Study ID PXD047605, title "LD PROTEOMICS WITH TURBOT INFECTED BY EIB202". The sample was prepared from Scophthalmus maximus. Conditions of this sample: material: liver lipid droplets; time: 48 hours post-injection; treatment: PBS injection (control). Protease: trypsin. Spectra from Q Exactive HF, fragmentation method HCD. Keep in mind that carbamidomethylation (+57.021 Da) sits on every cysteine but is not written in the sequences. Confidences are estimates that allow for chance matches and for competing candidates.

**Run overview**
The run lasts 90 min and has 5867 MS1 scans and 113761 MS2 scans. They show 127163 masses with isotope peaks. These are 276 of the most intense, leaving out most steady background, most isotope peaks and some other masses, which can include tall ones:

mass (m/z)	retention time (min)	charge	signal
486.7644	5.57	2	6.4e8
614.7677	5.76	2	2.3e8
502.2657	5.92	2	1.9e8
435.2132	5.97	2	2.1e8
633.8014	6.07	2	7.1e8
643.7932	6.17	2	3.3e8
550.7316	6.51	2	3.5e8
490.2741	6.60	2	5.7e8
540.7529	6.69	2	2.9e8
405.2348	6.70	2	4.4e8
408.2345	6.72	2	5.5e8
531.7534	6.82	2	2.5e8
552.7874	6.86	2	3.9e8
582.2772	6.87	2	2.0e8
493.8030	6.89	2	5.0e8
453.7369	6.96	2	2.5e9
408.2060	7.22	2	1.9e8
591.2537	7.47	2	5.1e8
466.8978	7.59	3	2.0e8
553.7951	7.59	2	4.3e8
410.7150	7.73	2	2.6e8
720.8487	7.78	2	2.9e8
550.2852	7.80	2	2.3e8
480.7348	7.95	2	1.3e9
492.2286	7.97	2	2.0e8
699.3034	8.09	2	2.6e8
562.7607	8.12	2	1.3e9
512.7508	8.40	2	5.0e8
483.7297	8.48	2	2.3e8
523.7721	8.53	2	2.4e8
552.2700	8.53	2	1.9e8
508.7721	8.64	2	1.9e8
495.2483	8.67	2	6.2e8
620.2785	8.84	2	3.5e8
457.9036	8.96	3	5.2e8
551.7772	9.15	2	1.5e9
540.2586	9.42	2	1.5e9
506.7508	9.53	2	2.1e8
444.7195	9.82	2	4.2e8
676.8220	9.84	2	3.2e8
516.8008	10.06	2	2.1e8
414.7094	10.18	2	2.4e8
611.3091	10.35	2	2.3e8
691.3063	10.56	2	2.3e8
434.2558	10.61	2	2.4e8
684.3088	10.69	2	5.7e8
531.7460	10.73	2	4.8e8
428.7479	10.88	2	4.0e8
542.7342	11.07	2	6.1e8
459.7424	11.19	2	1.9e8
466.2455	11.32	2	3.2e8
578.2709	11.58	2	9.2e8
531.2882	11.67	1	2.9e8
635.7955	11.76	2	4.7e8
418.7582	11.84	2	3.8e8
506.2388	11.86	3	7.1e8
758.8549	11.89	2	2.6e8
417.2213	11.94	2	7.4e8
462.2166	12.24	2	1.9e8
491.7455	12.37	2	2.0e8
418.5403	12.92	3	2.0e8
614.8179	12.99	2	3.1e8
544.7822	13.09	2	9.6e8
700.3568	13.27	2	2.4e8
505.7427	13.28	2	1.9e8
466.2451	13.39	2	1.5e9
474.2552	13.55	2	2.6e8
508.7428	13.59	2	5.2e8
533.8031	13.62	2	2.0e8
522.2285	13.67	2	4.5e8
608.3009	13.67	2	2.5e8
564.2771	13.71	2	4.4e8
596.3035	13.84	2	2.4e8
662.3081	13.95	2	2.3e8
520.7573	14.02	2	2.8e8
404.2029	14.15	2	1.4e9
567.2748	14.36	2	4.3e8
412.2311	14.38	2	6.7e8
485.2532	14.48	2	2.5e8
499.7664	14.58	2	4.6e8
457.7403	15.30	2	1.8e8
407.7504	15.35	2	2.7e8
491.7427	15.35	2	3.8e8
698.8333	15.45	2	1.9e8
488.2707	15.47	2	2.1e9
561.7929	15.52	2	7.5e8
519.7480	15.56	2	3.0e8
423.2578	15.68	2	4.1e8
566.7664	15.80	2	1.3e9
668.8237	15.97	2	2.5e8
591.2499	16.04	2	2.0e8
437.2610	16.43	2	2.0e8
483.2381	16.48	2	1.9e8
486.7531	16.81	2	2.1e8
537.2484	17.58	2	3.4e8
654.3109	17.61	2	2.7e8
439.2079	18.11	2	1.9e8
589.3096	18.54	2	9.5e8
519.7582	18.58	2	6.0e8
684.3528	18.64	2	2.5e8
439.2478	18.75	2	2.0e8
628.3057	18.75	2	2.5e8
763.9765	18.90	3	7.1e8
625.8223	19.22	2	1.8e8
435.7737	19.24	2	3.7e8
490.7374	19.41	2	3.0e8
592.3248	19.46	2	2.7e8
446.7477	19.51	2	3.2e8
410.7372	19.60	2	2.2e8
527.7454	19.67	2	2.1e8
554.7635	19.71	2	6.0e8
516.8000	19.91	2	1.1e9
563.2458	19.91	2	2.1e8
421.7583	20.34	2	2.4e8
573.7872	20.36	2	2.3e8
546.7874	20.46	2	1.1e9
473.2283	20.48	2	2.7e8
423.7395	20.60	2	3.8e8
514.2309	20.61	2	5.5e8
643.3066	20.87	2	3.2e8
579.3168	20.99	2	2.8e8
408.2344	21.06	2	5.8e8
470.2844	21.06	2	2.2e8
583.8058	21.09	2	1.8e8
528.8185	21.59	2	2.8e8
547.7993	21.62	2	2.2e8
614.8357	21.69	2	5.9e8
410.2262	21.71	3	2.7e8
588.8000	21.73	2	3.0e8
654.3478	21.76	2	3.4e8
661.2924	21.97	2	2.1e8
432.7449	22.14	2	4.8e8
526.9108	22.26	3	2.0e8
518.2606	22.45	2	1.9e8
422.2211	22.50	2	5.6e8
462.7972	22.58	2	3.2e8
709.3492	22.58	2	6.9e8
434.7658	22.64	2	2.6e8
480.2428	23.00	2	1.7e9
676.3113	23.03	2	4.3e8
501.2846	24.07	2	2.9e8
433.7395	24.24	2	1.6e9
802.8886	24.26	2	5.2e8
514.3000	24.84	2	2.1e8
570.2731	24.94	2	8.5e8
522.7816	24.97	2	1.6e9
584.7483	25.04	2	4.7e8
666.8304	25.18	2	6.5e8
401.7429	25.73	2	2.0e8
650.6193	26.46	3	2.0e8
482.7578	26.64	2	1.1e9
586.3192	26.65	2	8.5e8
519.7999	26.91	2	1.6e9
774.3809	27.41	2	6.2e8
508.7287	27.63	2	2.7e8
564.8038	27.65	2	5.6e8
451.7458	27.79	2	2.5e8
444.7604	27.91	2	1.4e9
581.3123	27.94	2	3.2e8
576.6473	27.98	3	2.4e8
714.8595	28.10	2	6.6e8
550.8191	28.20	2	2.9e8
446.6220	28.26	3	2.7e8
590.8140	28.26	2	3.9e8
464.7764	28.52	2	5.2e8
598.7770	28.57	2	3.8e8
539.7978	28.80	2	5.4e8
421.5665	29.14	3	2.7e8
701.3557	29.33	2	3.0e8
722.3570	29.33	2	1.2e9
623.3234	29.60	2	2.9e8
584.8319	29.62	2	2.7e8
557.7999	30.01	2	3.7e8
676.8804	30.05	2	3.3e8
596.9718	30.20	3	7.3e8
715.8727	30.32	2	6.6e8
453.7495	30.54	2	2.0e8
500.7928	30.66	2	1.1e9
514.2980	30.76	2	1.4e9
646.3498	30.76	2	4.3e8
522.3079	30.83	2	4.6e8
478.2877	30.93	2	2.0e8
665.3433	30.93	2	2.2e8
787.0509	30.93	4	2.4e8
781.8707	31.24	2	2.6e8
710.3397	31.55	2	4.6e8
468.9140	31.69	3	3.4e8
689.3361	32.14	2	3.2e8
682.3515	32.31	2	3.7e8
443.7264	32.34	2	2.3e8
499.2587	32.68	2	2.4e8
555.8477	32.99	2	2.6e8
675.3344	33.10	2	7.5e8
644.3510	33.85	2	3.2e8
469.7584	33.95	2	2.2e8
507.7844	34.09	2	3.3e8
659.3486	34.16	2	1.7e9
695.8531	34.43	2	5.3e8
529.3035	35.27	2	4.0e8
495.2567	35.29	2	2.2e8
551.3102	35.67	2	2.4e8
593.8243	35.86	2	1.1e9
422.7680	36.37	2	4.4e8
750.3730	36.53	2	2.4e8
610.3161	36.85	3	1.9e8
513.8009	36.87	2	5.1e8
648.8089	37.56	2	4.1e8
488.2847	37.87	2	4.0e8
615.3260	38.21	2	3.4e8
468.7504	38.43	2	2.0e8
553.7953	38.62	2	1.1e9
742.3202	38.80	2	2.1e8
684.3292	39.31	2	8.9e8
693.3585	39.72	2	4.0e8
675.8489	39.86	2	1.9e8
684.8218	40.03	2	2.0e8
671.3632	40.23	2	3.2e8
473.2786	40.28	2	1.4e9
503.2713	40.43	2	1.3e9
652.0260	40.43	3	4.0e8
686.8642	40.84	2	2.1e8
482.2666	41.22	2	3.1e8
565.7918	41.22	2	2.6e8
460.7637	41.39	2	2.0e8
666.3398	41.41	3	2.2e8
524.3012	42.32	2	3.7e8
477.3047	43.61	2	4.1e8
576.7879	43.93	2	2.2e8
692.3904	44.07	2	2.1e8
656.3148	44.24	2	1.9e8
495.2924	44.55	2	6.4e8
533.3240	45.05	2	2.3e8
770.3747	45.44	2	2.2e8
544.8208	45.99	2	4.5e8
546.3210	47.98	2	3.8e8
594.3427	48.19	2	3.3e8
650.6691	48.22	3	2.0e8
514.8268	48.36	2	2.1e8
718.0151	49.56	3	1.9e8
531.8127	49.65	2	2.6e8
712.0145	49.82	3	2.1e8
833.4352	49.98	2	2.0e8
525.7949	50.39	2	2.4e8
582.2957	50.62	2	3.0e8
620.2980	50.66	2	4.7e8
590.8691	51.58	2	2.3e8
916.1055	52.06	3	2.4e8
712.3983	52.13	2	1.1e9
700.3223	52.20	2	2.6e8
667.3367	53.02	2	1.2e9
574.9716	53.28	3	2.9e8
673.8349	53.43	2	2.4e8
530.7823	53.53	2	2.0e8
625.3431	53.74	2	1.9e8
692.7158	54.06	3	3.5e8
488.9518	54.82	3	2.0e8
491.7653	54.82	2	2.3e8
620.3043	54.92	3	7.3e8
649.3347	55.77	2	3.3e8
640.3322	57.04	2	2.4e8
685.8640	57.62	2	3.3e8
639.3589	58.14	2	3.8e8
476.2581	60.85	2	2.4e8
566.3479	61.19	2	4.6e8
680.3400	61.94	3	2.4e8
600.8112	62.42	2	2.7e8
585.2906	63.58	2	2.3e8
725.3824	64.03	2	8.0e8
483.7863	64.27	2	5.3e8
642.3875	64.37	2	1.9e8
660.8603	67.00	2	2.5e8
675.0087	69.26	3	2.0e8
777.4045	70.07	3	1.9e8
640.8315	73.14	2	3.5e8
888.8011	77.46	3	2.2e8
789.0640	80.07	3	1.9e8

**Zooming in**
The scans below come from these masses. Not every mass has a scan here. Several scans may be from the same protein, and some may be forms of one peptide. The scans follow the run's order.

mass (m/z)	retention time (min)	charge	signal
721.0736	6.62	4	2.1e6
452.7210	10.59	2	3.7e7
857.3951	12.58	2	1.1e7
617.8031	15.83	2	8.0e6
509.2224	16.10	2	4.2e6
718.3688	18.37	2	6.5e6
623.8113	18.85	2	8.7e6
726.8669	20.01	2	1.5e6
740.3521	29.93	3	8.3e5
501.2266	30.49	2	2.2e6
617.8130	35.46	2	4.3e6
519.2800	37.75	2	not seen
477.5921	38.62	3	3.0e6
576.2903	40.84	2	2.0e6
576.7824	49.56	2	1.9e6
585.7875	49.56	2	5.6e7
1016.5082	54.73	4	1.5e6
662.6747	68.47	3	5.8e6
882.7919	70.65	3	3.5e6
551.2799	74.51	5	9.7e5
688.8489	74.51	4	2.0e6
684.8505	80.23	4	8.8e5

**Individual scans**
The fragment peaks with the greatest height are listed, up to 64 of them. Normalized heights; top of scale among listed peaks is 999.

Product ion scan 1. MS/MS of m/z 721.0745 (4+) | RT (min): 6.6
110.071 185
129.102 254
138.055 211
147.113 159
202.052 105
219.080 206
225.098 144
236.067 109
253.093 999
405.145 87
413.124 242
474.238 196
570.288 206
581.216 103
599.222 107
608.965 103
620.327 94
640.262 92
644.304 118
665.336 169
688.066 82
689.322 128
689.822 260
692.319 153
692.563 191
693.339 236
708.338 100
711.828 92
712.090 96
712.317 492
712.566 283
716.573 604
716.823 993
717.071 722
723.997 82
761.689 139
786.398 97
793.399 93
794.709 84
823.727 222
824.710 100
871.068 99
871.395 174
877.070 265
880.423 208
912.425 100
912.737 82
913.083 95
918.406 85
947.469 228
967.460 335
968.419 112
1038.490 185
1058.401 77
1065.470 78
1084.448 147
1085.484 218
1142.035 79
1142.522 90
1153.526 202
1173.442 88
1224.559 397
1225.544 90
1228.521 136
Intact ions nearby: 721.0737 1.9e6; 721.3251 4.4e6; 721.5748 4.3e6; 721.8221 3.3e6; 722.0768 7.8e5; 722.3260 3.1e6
Proposed peptide: DHCSVICADDHGVKPENPETHAAGHK
Match confidence: highly likely, 90%
Protein: 2',3'-cyclic-nucleotide 3'-phosphodiesterase (cnp, A0A8D3A4N8)
Identified fragments: Imm-H (110.071); y1-H2O (129.102); y1 (147.113); a2 (225.098); b2 (253.093); b3 (413.124); y9(2+) (474.238); y16(3+) (570.288); b5-H2O (581.216); b5 (599.222); y6 (620.327); y12(2+) (644.304); y25(4+) (692.319); b6 (712.317); parent-H2O(4+) (716.573); parent-NH3(4+) (716.823); parent-NH3(4+) M+1 (717.071); y20(3+) (723.997); y21(3+) (761.689); y15(2+) (786.398); y22(3+) (794.709); y23(3+) (823.727); y24(3+) (877.070); y9 (947.469); b9 (1058.401); y20(2+) (1085.484); y21(2+) (1142.035); b10 (1173.442)
Likely interfering peptide: AM[+15.9949]ADASSQGNYGVR [z=2] - b2 (219.080); b4 (405.145); y6 (665.336); y7 (793.399); y8 (880.423); y9 (967.460); y10 (1038.490); y11 (1153.526); y12 (1224.559)

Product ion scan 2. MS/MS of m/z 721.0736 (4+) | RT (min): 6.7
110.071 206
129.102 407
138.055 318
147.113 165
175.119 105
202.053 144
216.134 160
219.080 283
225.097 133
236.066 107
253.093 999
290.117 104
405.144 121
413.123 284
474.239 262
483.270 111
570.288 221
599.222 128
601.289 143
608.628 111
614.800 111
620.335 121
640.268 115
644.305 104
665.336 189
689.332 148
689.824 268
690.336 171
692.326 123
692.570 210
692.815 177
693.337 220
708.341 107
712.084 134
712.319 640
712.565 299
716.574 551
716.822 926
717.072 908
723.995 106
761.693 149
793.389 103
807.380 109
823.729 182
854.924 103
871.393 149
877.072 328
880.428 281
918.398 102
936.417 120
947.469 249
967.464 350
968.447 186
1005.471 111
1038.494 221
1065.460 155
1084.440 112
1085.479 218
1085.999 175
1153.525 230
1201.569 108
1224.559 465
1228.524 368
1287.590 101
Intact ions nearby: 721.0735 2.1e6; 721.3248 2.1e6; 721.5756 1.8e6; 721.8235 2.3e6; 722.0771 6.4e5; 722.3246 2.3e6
The same precursor as scan 1 and at about the same time. Recurring here: that scan's y9(2+), y12(2+), y16(3+), y20(2+), y20(3+), y21(3+), y23(3+) and y24(3+).
Proposed peptide: DHCSVICADDHGVKPENPETHAAGHK
Match confidence: almost certain, 99%
Protein: 2',3'-cyclic-nucleotide 3'-phosphodiesterase (cnp, A0A8D3A4N8)
Identified fragments: Imm-H (110.071); y1-H2O (129.102); y1 (147.113); a2 (225.097); b2 (253.093); b3 (413.123); y9(2+) (474.239); y5 (483.270); y16(3+) (570.288); b5 (599.222); y17(3+) (608.628); y6 (620.335); y12(2+) (644.305); y13(2+) (708.341); b6 (712.319); parent-H2O(4+) (716.574); parent-NH3(4+) (716.822); parent-NH3(4+) M+1 (717.072); y20(3+) (723.995); y21(3+) (761.693); y23(3+) (823.729); y16(2+) (854.924); y24(3+) (877.072); y9 (947.469); y19(2+) (1005.471); y20(2+) (1085.479); y12 (1287.590)
Likely interfering peptide: AM[+15.9949]ADASSQGNYGVR [z=2] - y1 (175.119); b2 (219.080); b3 (290.117); b4 (405.144); y6 (665.336); y7 (793.389); y8 (880.428); y9 (967.464); y10 (1038.494); y11 (1153.525); y12 (1224.559)

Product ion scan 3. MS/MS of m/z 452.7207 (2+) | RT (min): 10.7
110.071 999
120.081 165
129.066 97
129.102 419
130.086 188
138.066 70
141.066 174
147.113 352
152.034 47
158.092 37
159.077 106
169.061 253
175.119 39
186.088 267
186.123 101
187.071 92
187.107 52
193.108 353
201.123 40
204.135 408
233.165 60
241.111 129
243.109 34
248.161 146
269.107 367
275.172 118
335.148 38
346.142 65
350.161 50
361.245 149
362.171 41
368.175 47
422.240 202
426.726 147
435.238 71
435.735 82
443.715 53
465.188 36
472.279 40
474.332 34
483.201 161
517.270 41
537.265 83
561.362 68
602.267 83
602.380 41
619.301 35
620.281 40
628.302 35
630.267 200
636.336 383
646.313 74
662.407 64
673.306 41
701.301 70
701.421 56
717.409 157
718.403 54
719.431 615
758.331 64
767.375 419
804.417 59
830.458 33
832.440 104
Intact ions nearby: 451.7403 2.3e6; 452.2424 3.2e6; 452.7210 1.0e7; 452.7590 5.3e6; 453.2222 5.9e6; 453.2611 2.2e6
Proposed peptide: HMVDFAGK
Match confidence: almost certain, 99%
Protein: 2',3'-cyclic-nucleotide 3'-phosphodiesterase (cnp, A0A8D3A4N8)
Identified fragments: Imm-H (110.071); Imm-F (120.081); int AG (129.066); y1-H2O (129.102); y1-NH3 (130.086); y1 (147.113); y2-H2O (186.123); y2-NH3 (187.107); y2 (204.135); a2 (241.111); b2 (269.107); y3 (275.172); int MVD (346.142); b3-H2O (350.161); int VDF (362.171); b3 (368.175); y4 (422.240); parent-H2O(2+) (443.715); b4-H2O (465.188); b4 (483.201); y5 (537.265); b5 (630.267); y6 (636.336); b6 (701.301); b7 (758.331); y7 (767.375)
Likely interfering peptide: GQGTSILTK [z=2] - b2 (186.088); b3 (243.109); y2 (248.161); y3 (361.245); y4 (474.332); y5 (561.362); y6 (662.407); y7 (719.431)

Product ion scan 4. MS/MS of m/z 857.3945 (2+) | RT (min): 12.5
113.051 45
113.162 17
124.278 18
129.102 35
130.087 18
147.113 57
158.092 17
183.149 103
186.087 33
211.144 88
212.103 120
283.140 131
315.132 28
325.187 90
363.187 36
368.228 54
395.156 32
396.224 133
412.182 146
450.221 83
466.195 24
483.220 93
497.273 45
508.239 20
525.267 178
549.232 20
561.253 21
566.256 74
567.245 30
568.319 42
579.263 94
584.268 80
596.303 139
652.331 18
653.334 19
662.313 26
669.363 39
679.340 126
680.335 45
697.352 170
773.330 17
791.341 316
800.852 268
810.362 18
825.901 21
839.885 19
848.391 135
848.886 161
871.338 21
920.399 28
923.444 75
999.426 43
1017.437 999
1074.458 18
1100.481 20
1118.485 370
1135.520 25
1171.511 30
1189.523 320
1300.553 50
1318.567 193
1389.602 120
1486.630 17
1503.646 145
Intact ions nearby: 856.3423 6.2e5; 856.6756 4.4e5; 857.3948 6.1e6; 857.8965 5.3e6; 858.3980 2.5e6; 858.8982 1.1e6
Proposed peptide: LPNAEATPEPDESSEK
Match confidence: almost certain, 99%
Protein: 2',3'-cyclic-nucleotide 3'-phosphodiesterase (cnp, A0A8D3A4N8)
Identified fragments: y1-H2O (129.102); y1-NH3 (130.087); y1 (147.113); int NA-CO (158.092); a2 (183.149); int NA (186.087); b2 (211.144); int PN (212.103); int PNA (283.140); int NAE (315.132); b3 (325.187); y3 (363.187); a4 (368.228); b4 (396.224); int PNAE (412.182); y4 (450.221); int PNAEA (483.220); a5 (497.273); b5-NH3 (508.239); b5 (525.267); y5-H2O (561.253); y5 (579.263); int PNAEAT (584.268); b6 (596.303); b7-H2O (679.340); b7 (697.352); y7-H2O (773.330); y7 (791.341); y15(2+) (800.852); parent-H2O(2+) (848.391); parent-NH3(2+) (848.886); b9 (923.444); y9-H2O (999.426); y9 (1017.437); y10-H2O (1100.481); y10 (1118.485); b11 (1135.520); y11-H2O (1171.511); y11 (1189.523); y12-H2O (1300.553); y12 (1318.567); y13 (1389.602); y14-NH3 (1486.630); y14 (1503.646)

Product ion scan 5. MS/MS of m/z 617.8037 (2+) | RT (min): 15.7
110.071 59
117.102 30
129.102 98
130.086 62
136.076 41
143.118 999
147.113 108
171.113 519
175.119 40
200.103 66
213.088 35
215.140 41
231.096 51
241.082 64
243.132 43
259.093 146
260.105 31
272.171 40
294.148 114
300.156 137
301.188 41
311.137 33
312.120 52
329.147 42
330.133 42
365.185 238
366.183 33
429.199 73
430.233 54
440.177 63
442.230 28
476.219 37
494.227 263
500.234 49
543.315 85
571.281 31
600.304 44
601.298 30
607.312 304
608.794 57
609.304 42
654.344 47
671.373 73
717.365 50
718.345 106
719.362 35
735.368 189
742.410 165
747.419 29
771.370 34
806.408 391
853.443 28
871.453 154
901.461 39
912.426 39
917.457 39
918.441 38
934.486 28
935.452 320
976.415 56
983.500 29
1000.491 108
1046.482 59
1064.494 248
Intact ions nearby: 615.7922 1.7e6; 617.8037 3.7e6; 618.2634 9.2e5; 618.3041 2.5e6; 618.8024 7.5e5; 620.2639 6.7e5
Proposed peptide: GLEEAQLEAM[+15.9949]K
Match confidence: almost certain, 99%
Protein: 2',3'-cyclic-nucleotide 3'-phosphodiesterase (cnp, A0A8D3A4N8)
Identified fragments: y1-H2O (129.102); y1-NH3 (130.086); a2 (143.118); y1 (147.113); b2 (171.113); int AQ (200.103); int LE-CO (215.140); int EE-CO (231.096); int EE-H2O (241.082); int LE (243.132); int EE (259.093); y2 (294.148); b3 (300.156); y3-CH4SO (301.188); int EAQ-H2O (311.137); int EAQ (329.147); y3 (365.185); b4 (429.199); y4-CH4SO (430.233); int EAQL (442.230); y4-H2O (476.219); y4 (494.227); b5 (500.234); y5-CH4SO (543.315); y5 (607.312); parent-H2O(2+) (608.794); y6-CH4SO (671.373); y6-H2O (717.365); y6-NH3 (718.345); y6 (735.368); y7-CH4SO (742.410); y7 (806.408); y8-CH4SO (871.453); y8 (935.452); y9-CH4SO (1000.491); y9-H2O (1046.482); y9 (1064.494)

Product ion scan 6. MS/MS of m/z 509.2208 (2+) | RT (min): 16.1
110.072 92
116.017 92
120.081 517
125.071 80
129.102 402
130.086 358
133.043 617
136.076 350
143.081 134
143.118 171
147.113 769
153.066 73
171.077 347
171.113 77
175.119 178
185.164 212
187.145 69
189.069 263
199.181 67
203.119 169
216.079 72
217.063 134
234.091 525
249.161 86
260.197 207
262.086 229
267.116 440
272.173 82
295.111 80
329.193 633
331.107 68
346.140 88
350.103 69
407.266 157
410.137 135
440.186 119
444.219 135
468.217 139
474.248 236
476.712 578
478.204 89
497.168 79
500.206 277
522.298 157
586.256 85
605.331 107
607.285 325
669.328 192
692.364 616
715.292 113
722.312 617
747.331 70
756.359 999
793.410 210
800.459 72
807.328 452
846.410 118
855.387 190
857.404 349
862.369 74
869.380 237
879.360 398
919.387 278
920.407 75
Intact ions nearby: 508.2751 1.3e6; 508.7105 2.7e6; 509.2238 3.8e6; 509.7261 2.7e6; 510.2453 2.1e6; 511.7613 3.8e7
Proposed peptide: CTSM[+15.9949]DFLK
Match confidence: almost certain, 99%
Protein: 2',3'-cyclic-nucleotide 3'-phosphodiesterase (cnp, A0A8D3A4N8)
Identified fragments: Imm-F (120.081); y1-H2O (129.102); y1-NH3 (130.086); a1 (133.043); y1 (147.113); a2 (234.091); y2 (260.197); b2 (262.086); b3-H2O (331.107); int SM[+15.9949]D (350.103); y3 (407.266); int M[+15.9949]DF (410.137); int SM[+15.9949]DF (497.168); y4 (522.298); y5-CH4SO (605.331); y5 (669.328); y6-CH4SO (692.364); y6 (756.359); y7-CH4SO (793.410); b7-CH4SO (807.328); y7 (857.404)
Likely interfering peptide: VGFEEYM[+15.9949]K [z=2] - y4 (586.256); y5 (715.292); y6 (862.369); y7 (919.387)

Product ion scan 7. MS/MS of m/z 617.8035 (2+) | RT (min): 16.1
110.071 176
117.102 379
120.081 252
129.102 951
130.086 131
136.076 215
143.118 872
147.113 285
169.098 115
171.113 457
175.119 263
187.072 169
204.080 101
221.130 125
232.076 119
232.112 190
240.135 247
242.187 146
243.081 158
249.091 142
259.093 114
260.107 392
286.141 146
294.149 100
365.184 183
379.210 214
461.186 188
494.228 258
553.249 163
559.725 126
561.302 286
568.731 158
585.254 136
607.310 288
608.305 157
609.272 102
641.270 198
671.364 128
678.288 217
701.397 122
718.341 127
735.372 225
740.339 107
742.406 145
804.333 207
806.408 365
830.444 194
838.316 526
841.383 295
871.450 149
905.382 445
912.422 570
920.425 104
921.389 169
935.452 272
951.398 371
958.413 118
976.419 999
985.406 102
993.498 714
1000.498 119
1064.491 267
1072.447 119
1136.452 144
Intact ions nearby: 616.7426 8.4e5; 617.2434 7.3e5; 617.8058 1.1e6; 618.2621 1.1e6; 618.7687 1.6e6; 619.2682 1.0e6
The same precursor as scan 5 and at about the same time. Shared peaks include scan 5's y2, y3, y4, y5, y6, y7, y8 and y9.
Proposed peptide: GLEEAQLEAM[+15.9949]K
Match confidence: almost certain, 99%
Protein: 2',3'-cyclic-nucleotide 3'-phosphodiesterase (cnp, A0A8D3A4N8)
Identified fragments: y1-H2O (129.102); y1-NH3 (130.086); a2 (143.118); y1 (147.113); b2 (171.113); y2 (294.149); y3 (365.184); y4 (494.228); y5 (607.310); y6-NH3 (718.341); y6 (735.372); y7-CH4SO (742.406); y7 (806.408); y8-CH4SO (871.450); y8 (935.452); y9-CH4SO (1000.498); y9 (1064.491)
Likely interfering peptide: VCATYM[+15.9949]DGFR [z=2] - y1 (175.119); b2 (260.107); y3 (379.210); y5 (641.270); y6 (804.333); y7 (905.382); y8 (976.419); y9 (1136.452)

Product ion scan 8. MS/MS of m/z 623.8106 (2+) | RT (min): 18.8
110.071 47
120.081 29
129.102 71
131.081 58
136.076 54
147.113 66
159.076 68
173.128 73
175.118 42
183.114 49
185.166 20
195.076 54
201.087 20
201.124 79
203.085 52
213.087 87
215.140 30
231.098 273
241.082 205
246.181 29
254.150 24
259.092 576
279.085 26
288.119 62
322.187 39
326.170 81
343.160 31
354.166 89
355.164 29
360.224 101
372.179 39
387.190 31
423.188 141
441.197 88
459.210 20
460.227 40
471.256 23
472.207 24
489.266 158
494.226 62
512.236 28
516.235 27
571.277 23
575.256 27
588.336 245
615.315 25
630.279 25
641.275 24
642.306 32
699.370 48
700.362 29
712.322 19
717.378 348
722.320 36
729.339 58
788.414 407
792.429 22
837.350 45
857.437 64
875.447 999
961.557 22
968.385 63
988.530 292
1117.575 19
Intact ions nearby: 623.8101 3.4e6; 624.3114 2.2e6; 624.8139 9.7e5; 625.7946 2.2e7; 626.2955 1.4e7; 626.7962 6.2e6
Proposed peptide: EEISAEVENVK
Match confidence: almost certain, 99%
Protein: 2',3'-cyclic-nucleotide 3'-phosphodiesterase (cnp, A0A8D3A4N8)
Identified fragments: y1-H2O (129.102); int SA-CO (131.081); y1 (147.113); int SA (159.076); int IS-CO (173.128); int IS-H2O (183.114); int AE (201.087); int IS (201.124); a2 (231.098); b2-H2O (241.082); y2 (246.181); b2 (259.092); int SAE (288.119); int VEN (343.160); b3-H2O (354.166); y3 (360.224); b3 (372.179); int SAEV (387.190); b4-H2O (441.197); b4 (459.210); y4-H2O (471.256); int EVEN (472.207); y4 (489.266); b5-H2O (512.236); y5 (588.336); b6-H2O (641.275); y6-H2O (699.370); y6 (717.378); y7 (788.414); y8-H2O (857.437); y8 (875.447); y9 (988.530); y10 (1117.575)

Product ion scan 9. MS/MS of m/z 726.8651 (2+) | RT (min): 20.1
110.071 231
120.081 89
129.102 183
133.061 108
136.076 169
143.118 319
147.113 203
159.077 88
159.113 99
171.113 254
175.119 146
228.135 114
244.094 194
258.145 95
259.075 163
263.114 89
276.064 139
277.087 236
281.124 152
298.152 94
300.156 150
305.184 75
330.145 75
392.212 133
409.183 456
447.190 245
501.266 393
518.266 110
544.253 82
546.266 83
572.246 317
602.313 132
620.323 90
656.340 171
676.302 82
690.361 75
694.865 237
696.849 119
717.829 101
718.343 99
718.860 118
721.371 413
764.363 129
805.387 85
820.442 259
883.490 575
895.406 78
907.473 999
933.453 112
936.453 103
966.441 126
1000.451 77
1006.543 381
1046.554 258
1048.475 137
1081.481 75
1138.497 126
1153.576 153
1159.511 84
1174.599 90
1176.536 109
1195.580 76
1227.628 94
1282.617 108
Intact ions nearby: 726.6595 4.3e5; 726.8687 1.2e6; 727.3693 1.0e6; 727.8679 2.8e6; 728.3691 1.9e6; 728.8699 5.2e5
Proposed peptide: AVEM[+15.9949]VSVTEVSSAK
Match confidence: almost certain, 99%
Protein: 2',3'-cyclic-nucleotide 3'-phosphodiesterase (cnp, A0A8D3A4N8)
Identified fragments: y1-H2O (129.102); a2 (143.118); y1 (147.113); b2 (171.113); b3 (300.156); y3 (305.184); y4 (392.212); b4 (447.190); a5 (518.266); b5 (546.266); y6-H2O (602.313); y6 (620.323); parent-CH4SO(2+) (694.865); y7 (721.371); y8 (820.442); y9 (907.473); y10 (1006.543); y11 (1153.576); y12 (1282.617)

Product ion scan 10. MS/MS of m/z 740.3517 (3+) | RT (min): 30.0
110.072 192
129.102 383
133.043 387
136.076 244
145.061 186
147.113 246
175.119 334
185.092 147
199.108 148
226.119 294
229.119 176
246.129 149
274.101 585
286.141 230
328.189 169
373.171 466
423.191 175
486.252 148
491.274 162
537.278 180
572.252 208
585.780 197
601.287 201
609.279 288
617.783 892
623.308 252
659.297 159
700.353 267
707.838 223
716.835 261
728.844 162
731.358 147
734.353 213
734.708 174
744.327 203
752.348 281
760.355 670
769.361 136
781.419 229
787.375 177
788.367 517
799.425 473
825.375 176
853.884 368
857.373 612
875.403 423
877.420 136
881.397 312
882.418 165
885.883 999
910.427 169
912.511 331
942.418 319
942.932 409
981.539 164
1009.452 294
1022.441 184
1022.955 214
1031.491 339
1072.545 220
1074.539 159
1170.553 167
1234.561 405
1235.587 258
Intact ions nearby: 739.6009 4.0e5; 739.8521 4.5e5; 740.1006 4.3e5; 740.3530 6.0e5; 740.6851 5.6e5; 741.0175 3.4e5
Proposed peptide: SGEVLDVSPTPQQEETVM[+15.9949]EK
Match confidence: almost certain, 99%
Protein: 2',3'-cyclic-nucleotide 3'-phosphodiesterase (cnp, A0A8D3A4N8)
Identified fragments: y1-H2O (129.102); b2 (145.061); y1 (147.113); b3 (274.101); int GEV (286.141); int VLD (328.189); b4 (373.171); y3 (423.191); b5 (486.252); b6 (601.287); y10-NH3(2+) (609.279); y10(2+) (617.783); y5 (623.308); y11-H2O(2+) (659.297); b7 (700.353); y12-H2O(2+) (707.838); y12(2+) (716.835); parent-H2O(3+) (734.353); y6 (752.348); y13(2+) (760.355); b8 (787.375); y7 (881.397); y8 (1009.452); y10 (1234.561)

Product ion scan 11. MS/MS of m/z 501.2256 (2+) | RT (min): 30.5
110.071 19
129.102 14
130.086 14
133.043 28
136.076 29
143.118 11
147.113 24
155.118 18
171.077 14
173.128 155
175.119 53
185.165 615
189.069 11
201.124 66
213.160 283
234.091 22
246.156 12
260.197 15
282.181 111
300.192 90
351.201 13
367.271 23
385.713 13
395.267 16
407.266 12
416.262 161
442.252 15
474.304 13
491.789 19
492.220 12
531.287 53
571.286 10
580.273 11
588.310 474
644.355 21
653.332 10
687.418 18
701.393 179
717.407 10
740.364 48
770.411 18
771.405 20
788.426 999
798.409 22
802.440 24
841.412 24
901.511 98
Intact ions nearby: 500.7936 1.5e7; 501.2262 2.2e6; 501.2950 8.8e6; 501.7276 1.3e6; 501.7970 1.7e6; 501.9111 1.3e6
Compared with scan 6, this peptide measures about 15.99 Da lighter. Shared peaks include that scan's y1, y2 and y3. Shifted by that mass: scan 6's y5 to 653.332, y6 to 740.364, y7 to 841.412.
Proposed peptide: CTSMDFLK
Match confidence: highly likely, 90%
Protein: 2',3'-cyclic-nucleotide 3'-phosphodiesterase (cnp, A0A8D3A4N8)
Identified fragments: y1-H2O (129.102); y1-NH3 (130.086); a1 (133.043); y1 (147.113); a2 (234.091); y2 (260.197); y3 (407.266); parent-H2O(2+) (492.220); y5 (653.332); y6 (740.364); y7 (841.412)
Likely interfering peptide: VLSIGDGIAR [z=2] - y1 (175.119); b2 (213.160); y2 (246.156); b3 (300.192); y4 (416.262); y5 (531.287); y6 (588.310); y7 (701.393); y8 (788.426); y9 (901.511)

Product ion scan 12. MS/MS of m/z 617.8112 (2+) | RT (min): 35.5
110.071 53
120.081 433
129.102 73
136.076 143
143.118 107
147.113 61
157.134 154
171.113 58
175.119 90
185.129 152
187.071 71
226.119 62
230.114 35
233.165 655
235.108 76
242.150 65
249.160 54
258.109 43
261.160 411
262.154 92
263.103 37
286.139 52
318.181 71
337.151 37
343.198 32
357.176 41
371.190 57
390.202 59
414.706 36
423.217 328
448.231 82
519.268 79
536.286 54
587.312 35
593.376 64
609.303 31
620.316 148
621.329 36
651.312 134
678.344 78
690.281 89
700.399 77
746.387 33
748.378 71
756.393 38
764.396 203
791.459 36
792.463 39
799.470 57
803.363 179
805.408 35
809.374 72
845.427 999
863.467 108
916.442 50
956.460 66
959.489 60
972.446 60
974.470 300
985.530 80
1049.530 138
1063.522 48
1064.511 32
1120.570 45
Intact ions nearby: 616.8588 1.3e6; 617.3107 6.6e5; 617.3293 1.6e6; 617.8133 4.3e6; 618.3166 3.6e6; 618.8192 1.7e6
Proposed peptide: FLEPQTAWSR
Match confidence: almost certain, 99%
Protein: 2',3'-cyclic-nucleotide 3'-phosphodiesterase (cnp, A0A8D3A4N8)
Identified fragments: Imm-F (120.081); y1 (175.119); int PQ (226.119); int QT (230.114); a2 (233.165); b2 (261.160); y2 (262.154); b3 (390.202); y7-NH3(2+) (414.706); y7(2+) (423.217); y3 (448.231); y4 (519.268); parent-NH3(2+) (609.303); y5 (620.316); y6 (748.378); y7 (845.427); b8-NH3 (956.460); y8 (974.470)

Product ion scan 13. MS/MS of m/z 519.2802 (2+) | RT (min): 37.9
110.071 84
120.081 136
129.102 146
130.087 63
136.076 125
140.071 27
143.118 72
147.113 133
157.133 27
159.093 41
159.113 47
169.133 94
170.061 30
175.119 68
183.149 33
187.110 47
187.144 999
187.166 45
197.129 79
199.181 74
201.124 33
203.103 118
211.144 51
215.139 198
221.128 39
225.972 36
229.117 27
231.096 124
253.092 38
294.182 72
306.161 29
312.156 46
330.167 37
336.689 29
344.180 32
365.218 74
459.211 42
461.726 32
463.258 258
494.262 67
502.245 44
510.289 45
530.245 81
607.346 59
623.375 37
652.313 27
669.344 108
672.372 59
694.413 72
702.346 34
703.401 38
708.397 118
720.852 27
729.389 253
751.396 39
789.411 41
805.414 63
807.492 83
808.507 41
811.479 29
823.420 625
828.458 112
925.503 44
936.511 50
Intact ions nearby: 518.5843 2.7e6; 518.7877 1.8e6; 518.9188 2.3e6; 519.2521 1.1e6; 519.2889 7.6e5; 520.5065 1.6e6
Proposed peptide: TLDTLEAFK
Match confidence: almost certain, 99%
Protein: 2',3'-cyclic-nucleotide 3'-phosphodiesterase (cnp, A0A8D3A4N8)
Identified fragments: Imm-F (120.081); y1-H2O (129.102); y1-NH3 (130.087); y1 (147.113); a2 (187.144); b2-H2O (197.129); int LD-CO (201.124); b2 (215.139); int LD (229.117); y2 (294.182); b3-H2O (312.156); b3 (330.167); int TLE (344.180); y3 (365.218); int DTLE (459.211); y4 (494.262); y5 (607.346); y6 (708.397); y7-H2O (805.414); y7 (823.420); y8 (936.511)

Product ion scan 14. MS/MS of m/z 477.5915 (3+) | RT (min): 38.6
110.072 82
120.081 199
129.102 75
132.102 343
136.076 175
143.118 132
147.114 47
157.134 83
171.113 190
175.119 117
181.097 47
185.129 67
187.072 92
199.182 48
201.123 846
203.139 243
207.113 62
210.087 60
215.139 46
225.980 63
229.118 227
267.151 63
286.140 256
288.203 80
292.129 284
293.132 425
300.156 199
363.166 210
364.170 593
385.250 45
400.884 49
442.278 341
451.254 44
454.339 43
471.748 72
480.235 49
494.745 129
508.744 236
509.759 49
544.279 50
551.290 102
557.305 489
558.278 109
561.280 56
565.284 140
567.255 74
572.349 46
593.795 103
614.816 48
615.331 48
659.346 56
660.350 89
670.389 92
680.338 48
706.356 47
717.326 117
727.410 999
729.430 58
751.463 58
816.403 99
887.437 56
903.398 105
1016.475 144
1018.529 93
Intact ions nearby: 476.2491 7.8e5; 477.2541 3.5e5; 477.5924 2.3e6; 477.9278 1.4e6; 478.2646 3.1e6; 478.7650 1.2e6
Proposed peptide: LGEIAEEHHLVAL
Match confidence: almost certain, 99%
Protein: 2',3'-cyclic-nucleotide 3'-phosphodiesterase (cnp, A0A8D3A4N8)
Identified fragments: Imm-H (110.072); y1 (132.102); a2 (143.118); b2 (171.113); y2-H2O (185.129); y2 (203.139); b3 (300.156); b9(2+) (508.744); y10-H2O(2+) (557.305); b10(2+) (565.284); b11(2+) (614.816); y12(2+) (659.346); b9 (1016.475); y9 (1018.529)

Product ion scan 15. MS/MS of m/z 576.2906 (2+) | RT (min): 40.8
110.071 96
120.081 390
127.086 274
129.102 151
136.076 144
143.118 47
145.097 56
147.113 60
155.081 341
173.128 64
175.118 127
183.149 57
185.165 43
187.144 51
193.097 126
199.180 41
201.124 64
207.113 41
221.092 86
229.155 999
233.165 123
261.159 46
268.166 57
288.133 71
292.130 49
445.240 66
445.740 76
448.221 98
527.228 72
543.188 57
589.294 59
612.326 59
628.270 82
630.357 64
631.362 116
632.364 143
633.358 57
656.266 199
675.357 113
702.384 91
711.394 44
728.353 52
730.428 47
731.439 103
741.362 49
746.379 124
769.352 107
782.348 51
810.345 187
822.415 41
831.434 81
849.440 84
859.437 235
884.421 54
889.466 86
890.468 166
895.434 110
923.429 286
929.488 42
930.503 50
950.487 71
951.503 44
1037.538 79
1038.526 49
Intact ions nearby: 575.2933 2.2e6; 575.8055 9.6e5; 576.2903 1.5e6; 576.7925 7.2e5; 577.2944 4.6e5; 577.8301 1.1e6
Proposed peptide: GPLEEM[+15.9949]HIPL
Match confidence: less likely, 35%
Protein: 2',3'-cyclic-nucleotide 3'-phosphodiesterase (cnp, A0A8D3A4N8), if the peptide is right
Identified fragments: Imm-H (110.071); a2 (127.086); b2 (155.081); y2 (229.155); b3 (268.166); int EM[+15.9949]HI (527.228); int EEM[+15.9949]H (543.188); a7 (782.348); b7 (810.345); b8-CH4SO (859.437); y7 (884.421); a8 (895.434); b8 (923.429)

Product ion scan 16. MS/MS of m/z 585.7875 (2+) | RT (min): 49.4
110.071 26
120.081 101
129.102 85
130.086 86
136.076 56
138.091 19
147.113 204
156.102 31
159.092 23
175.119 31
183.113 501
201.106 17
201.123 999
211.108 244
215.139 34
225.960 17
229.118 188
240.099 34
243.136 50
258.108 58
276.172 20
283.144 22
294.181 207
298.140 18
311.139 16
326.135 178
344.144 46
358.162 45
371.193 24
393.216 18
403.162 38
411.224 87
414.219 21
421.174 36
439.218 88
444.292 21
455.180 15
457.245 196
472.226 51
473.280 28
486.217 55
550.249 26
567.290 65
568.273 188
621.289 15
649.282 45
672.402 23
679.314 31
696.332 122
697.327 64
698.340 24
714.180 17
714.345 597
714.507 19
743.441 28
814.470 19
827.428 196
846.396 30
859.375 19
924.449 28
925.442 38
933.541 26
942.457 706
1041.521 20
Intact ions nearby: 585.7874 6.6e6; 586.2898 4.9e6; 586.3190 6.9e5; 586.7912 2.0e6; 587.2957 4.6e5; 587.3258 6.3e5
Proposed peptide: EVDLEQYFK
Match confidence: almost certain, 99%
Protein: 2',3'-cyclic-nucleotide 3'-phosphodiesterase (cnp, A0A8D3A4N8)
Identified fragments: Imm-F (120.081); y1-H2O (129.102); y1-NH3 (130.086); Imm-Y (136.076); y1 (147.113); a2 (201.123); b2-H2O (211.108); int LE-CO (215.139); b2 (229.118); int EQ-H2O (240.099); int LE (243.136); int EQ (258.108); y2-H2O (276.172); int YF-CO (283.144); y2 (294.181); int YF (311.139); b3-H2O (326.135); b3 (344.144); int DLE (358.162); int LEQ (371.193); int EQY-H2O (403.162); y6(2+) (414.219); int EQY (421.174); b4-H2O (439.218); y3 (457.245); int DLEQ (486.217); y4-H2O (567.290); y4-NH3 (568.273); y5 (714.345); y6 (827.428); y7-H2O (924.449); y7 (942.457); y8 (1041.521)

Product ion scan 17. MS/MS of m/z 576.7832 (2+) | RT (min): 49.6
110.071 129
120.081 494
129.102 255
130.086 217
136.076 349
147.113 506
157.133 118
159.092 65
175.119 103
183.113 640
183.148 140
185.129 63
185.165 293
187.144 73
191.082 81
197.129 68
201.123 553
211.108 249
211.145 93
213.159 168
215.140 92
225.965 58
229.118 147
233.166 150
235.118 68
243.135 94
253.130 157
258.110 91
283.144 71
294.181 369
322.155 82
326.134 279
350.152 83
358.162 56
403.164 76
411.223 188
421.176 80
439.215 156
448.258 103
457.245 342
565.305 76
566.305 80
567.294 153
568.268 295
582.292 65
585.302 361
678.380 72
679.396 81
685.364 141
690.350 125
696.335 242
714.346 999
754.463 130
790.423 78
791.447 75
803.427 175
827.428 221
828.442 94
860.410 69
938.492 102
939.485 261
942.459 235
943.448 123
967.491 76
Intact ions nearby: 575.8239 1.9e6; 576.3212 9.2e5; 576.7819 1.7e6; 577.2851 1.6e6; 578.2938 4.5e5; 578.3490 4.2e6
Compared with scan 16, the neutral mass is about 18.01 Da lighter. Recurring here: scan 16's b2, y1, y2, y3, y5 and y6. Shifted by that mass: that scan's b3 to 326.134.
Proposed peptide: EVD[-18.0106]LEQYFK
Match confidence: about even, 50%
Alternative assignments: E[-18.0106]VDLEQYFK [less likely, 35%]
Protein: 2',3'-cyclic-nucleotide 3'-phosphodiesterase (cnp, A0A8D3A4N8)
Identified fragments under the best match: Imm-F (120.081); y1-H2O (129.102); y1-NH3 (130.086); Imm-Y (136.076); y1 (147.113); a2 (201.123); b2-H2O (211.108); int LE-CO (215.140); b2 (229.118); int LE (243.135); int EQ (258.110); y2 (294.181); b3 (326.134); a4 (411.223); b4 (439.215); y3 (457.245); y4-H2O (567.294); y4 (585.302); y5-H2O (696.335); y5 (714.346); y6 (827.428)

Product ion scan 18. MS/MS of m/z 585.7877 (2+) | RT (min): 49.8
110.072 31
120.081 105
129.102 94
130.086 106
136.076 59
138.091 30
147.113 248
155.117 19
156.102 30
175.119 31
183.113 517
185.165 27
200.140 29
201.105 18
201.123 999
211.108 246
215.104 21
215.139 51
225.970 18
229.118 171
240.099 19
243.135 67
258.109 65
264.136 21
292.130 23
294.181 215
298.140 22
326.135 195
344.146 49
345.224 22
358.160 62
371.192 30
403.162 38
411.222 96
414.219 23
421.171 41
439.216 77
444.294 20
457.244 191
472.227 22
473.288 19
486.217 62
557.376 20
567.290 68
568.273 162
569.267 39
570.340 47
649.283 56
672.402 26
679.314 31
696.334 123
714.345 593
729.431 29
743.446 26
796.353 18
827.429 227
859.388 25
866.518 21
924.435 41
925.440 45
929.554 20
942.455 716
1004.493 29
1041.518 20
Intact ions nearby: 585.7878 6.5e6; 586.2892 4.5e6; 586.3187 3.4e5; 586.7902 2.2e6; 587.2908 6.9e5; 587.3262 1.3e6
The same precursor as scan 16 and at about the same time. Shared peaks include scan 16's y1, y2, y3, y5, y6, y6(2+), y7 and y8.
Proposed peptide: EVDLEQYFK
Match confidence: almost certain, 99%
Protein: 2',3'-cyclic-nucleotide 3'-phosphodiesterase (cnp, A0A8D3A4N8)
Identified fragments: Imm-F (120.081); y1-H2O (129.102); y1-NH3 (130.086); Imm-Y (136.076); y1 (147.113); a2 (201.123); b2-H2O (211.108); int VD (215.104); int LE-CO (215.139); b2 (229.118); int EQ-H2O (240.099); int LE (243.135); int EQ (258.109); int QY-CO (264.136); int QY (292.130); y2 (294.181); b3-H2O (326.135); b3 (344.146); int DLE (358.160); int LEQ (371.192); int EQY-H2O (403.162); y6(2+) (414.219); int EQY (421.171); b4-H2O (439.216); y3 (457.244); int DLEQ (486.217); y4-H2O (567.290); y4-NH3 (568.273); y5 (714.345); y6 (827.429); b7-H2O (859.388); y7 (942.455); y8 (1041.518)

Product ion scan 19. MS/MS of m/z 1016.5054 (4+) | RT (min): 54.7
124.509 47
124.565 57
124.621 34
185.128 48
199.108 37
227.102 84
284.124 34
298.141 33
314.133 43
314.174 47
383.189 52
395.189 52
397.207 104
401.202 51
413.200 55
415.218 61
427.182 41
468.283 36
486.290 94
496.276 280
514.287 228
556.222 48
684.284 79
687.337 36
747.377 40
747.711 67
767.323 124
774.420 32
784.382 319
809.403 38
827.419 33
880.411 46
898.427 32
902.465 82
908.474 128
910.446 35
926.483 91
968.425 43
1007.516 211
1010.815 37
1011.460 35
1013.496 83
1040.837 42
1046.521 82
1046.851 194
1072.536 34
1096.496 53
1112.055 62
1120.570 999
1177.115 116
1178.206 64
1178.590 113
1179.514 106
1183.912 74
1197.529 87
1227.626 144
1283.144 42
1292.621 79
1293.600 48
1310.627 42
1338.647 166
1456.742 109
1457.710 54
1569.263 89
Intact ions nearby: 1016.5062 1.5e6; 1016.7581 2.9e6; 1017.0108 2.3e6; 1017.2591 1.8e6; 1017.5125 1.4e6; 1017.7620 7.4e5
Proposed peptide: LAETVPESVPEAEEQTLPEPVTLHQPLDTQPPGQEEK
Match confidence: highly likely, 90%
Protein: 2',3'-cyclic-nucleotide 3'-phosphodiesterase (cnp, A0A8D3A4N8)
Identified fragments: b2 (185.128); int PE-CO (199.108); int PE (227.102); int PEA (298.141); int PES (314.133); b3 (314.174); b4-H2O (397.207); int AETV (401.202); int VPES (413.200); b4 (415.218); int PEAE (427.182); a5 (486.290); b5-H2O (496.276); b5 (514.287); int PEAEE (556.222); int PEAEEQ (684.284); y6 (687.337); y20(3+) (747.377); y20(3+) M+1 (747.711); y7 (784.382); b8-H2O (809.403); b8 (827.419); b9-H2O (908.474); b9 (926.483); y18(2+) (1007.516); y9 (1013.496); y28(3+) (1046.521); y28(3+) M+1 (1046.851); y20-NH3(2+) (1112.055); y20(2+) (1120.570); y21(2+) (1177.115); y32(3+) (1183.912); y22(2+) (1227.626); y23-NH3(2+) (1283.144); y12 (1338.647); y28(2+) (1569.263)

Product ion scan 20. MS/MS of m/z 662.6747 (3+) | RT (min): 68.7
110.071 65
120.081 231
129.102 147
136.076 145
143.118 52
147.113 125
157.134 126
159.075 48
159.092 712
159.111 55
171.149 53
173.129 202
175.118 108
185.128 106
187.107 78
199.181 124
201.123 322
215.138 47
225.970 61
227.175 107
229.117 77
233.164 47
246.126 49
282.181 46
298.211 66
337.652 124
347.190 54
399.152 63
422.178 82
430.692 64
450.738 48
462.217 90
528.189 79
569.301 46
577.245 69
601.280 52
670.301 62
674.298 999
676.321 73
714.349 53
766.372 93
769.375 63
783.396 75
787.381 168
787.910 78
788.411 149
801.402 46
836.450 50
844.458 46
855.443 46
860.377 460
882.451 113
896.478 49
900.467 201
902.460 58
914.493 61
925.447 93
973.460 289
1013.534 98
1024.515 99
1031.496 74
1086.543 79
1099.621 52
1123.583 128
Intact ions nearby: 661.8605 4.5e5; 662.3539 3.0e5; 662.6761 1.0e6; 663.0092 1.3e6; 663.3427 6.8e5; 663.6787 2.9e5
Proposed peptide: VSLTEEQLLLWPDDAEK
Match confidence: almost certain, 99%
Protein: 2',3'-cyclic-nucleotide 3'-phosphodiesterase (cnp, A0A8D3A4N8)
Identified fragments: y1-H2O (129.102); y1 (147.113); Imm-W (159.092); a2 (159.111); int SL-CO (173.129); b2 (187.107); int LL-CO (199.181); int SL (201.123); int LT (215.138); int LL (227.175); b3-H2O (282.181); y6(2+) (337.652); y3 (347.190); int PDDA (399.152); y7-NH3(2+) (422.178); y7(2+) (430.692); y4 (462.217); int PDDAE (528.189); y5 (577.245); y6 (674.298); b7-H2O (769.375); b7 (787.381); y7 (860.377); b8-H2O (882.451); b8 (900.467); y8 (973.460); y9 (1086.543)

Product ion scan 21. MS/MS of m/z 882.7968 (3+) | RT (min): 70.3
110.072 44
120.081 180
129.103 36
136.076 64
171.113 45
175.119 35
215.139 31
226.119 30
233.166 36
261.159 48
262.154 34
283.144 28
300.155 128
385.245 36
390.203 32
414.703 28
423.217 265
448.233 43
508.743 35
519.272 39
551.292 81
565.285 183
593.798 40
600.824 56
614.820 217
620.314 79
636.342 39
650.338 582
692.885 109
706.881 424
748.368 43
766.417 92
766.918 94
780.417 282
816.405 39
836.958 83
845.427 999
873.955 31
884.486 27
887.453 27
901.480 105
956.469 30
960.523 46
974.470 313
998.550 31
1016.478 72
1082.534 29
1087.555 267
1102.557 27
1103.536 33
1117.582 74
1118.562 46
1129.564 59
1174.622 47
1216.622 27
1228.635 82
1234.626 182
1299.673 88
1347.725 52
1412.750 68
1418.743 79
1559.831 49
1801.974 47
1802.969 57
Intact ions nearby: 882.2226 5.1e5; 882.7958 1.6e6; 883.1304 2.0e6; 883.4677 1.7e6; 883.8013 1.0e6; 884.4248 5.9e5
Compared with scan 14, the neutral mass is about 1215.62 Da heavier. Recurring here: scan 14's b2, b3, b9, b9(2+), b10(2+) and b11(2+). Moved by the same mass: that scan's y1 to 1347.725 (y11 here), y2 to 1418.743 (y12 here).
Proposed peptide: LGEIAEEHHLVALFLEPQTAWSR
Match confidence: almost certain, 99%
Protein: 2',3'-cyclic-nucleotide 3'-phosphodiesterase (cnp, A0A8D3A4N8)
Identified fragments: Imm-H (110.072); Imm-F (120.081); b2 (171.113); y1 (175.119); int PQ (226.119); int LF-CO (233.166); int LF (261.159); y2 (262.154); b3 (300.155); int FLE (390.203); y7-NH3(2+) (414.703); y7(2+) (423.217); y3 (448.233); b9(2+) (508.743); y4 (519.272); b10(2+) (565.285); b11(2+) (614.820); y5 (620.314); b12(2+) (650.338); b13(2+) (706.881); y6 (748.368); b14(2+) (780.417); b15(2+) (836.958); y7 (845.427); y15(2+) (884.486); b16(2+) (901.480); y8-H2O (956.469); y8 (974.470); b9 (1016.478); y9 (1087.555); y19(2+) (1117.582); b10 (1129.564); y10-H2O (1216.622); b11 (1228.635); y10 (1234.626); b12 (1299.673); y11 (1347.725); b13 (1412.750); y12 (1418.743); b14 (1559.831); b16 (1801.974); b16 M+1 (1802.969)

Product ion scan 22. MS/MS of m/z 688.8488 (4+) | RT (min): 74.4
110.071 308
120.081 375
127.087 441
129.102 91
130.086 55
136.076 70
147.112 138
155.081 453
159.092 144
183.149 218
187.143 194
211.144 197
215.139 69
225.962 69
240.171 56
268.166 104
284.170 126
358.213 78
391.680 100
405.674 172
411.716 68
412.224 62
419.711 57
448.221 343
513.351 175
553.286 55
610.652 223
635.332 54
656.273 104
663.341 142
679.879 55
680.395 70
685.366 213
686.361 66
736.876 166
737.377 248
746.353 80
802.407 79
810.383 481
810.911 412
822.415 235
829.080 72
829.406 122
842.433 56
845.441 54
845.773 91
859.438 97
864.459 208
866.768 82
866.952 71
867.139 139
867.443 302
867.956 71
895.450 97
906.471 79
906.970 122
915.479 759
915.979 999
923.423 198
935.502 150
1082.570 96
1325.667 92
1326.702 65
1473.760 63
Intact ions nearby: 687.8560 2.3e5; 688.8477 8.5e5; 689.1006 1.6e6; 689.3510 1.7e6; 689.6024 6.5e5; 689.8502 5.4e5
Proposed peptide: GPLEEM[+15.9949]HIPLFFGWFLHSSVQHK
Match confidence: almost certain, 99%
Protein: 2',3'-cyclic-nucleotide 3'-phosphodiesterase (cnp, A0A8D3A4N8)
Identified fragments: Imm-H (110.071); Imm-F (120.081); a2 (127.087); y1-H2O (129.102); y1-NH3 (130.086); y1 (147.112); b2 (155.081); Imm-W (159.092); int PL-CO (183.149); int PL (211.144); a3 (240.171); b3 (268.166); y2 (284.170); int PLF (358.213); b7(2+) (405.674); y7(2+) (411.716); y3 (412.224); y15(3+) (610.652); y11(2+) (663.341); y6 (685.366); y12(2+) (736.876); y12(2+) M+1 (737.377); y7 (822.415); y20(3+) (829.080); y21(3+) (866.768); y14(2+) (866.952); y15-H2O(2+) (906.471); y15-NH3(2+) (906.970); y15(2+) (915.479); y15(2+) M+1 (915.979); b8 (923.423); y8 (935.502); y9 (1082.570); y11 (1325.667)

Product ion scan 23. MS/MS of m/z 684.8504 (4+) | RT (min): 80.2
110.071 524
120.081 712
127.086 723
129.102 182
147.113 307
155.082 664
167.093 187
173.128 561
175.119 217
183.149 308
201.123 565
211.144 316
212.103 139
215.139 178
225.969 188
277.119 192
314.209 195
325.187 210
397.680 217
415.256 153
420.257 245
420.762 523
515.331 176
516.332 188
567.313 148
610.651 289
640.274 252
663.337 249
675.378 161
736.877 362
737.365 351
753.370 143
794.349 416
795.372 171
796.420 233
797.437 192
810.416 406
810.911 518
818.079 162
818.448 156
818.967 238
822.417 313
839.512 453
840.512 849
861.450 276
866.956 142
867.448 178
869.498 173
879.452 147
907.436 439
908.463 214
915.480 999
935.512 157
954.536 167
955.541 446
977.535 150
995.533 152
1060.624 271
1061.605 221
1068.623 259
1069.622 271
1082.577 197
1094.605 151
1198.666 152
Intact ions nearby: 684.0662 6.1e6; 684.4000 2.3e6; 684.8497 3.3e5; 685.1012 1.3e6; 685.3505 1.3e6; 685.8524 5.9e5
Relative to scan 22, this peptide measures about 15.99 Da lighter. Recurring here: scan 22's y7, y8, y9, y11(2+), y12(2+), y14(2+), y15(2+) and y15(3+). Moved by the same mass, divided by the ion's charge: scan 22's b7(2+) to 397.680, b8 to 907.436, y21(3+) to 861.450.
Proposed peptide: GPLEEMHIPLFFGWFLHSSVQHK
Match confidence: almost certain, 99%
Protein: 2',3'-cyclic-nucleotide 3'-phosphodiesterase (cnp, A0A8D3A4N8)
Identified fragments: Imm-H (110.071); Imm-F (120.081); a2 (127.086); y1-H2O (129.102); y1 (147.113); b2 (155.082); b7(2+) (397.680); y15(3+) (610.651); y11(2+) (663.337); y12(2+) (736.877); b7 (794.349); y13(2+) (810.416); y13(2+) M+1 (810.911); y7 (822.417); y21(3+) (861.450); y14(2+) (866.956); b8 (907.436); y15(2+) (915.480); y8 (935.512); y9 (1082.577)
Likely interfering peptide: SLLTPLNLEIDPNIQIVR [z=3] - y1 (175.119); b2 (201.123); b3 (314.209); b4 (415.256); y4 (515.331); y7 (839.512); y8 (954.536)

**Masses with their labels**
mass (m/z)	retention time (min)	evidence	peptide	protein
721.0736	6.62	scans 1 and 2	DHCSVICADDHGVKPENPETHAAGHK	cnp
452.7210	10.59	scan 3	HMVDFAGK	cnp
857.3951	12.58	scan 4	LPNAEATPEPDESSEK	cnp
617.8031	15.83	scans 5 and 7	GLEEAQLEAM[+15.9949]K	cnp
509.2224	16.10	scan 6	CTSM[+15.9949]DFLK	cnp
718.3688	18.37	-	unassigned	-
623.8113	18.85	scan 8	EEISAEVENVK	cnp
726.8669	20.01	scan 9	AVEM[+15.9949]VSVTEVSSAK	cnp
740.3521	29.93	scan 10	SGEVLDVSPTPQQEETVM[+15.9949]EK	cnp
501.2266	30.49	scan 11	CTSMDFLK	cnp
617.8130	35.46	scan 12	FLEPQTAWSR	cnp
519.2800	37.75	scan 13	TLDTLEAFK	cnp
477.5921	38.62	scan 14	LGEIAEEHHLVAL	cnp
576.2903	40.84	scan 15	GPLEEM[+15.9949]HIPL (only a guess)	cnp, if the peptide is right
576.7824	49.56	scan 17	EVD[-18.0106]LEQYFK (site uncertain)	cnp
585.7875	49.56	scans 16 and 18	EVDLEQYFK	cnp
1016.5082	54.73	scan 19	LAETVPESVPEAEEQTLPEPVTLHQPLDTQPPGQEEK	cnp
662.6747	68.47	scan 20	VSLTEEQLLLWPDDAEK	cnp
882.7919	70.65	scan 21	LGEIAEEHHLVALFLEPQTAWSR	cnp
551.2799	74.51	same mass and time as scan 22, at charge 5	GPLEEM[+15.9949]HIPLFFGWFLHSSVQHK	cnp
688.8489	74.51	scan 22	GPLEEM[+15.9949]HIPLFFGWFLHSSVQHK	cnp
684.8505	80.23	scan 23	GPLEEMHIPLFFGWFLHSSVQHK	cnp

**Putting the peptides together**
- Scans 1, 2, 3, 4, 5, 6, 7, 8, 9, 10, 11, 12, 13, 14, 16, 17, 18, 19, 20, 21, 22 and 23: 16 peptides of 2',3'-cyclic-nucleotide 3'-phosphodiesterase (cnp, A0A8D3A4N8). These scans cover residues 37-56, 130-145, 198-234, 285-298, 307-317, 419-444, 479-501, 513-546, 549-565, 567-574, 578-586 and 641-657 of its 767 residues. Scan 15 may belong here too.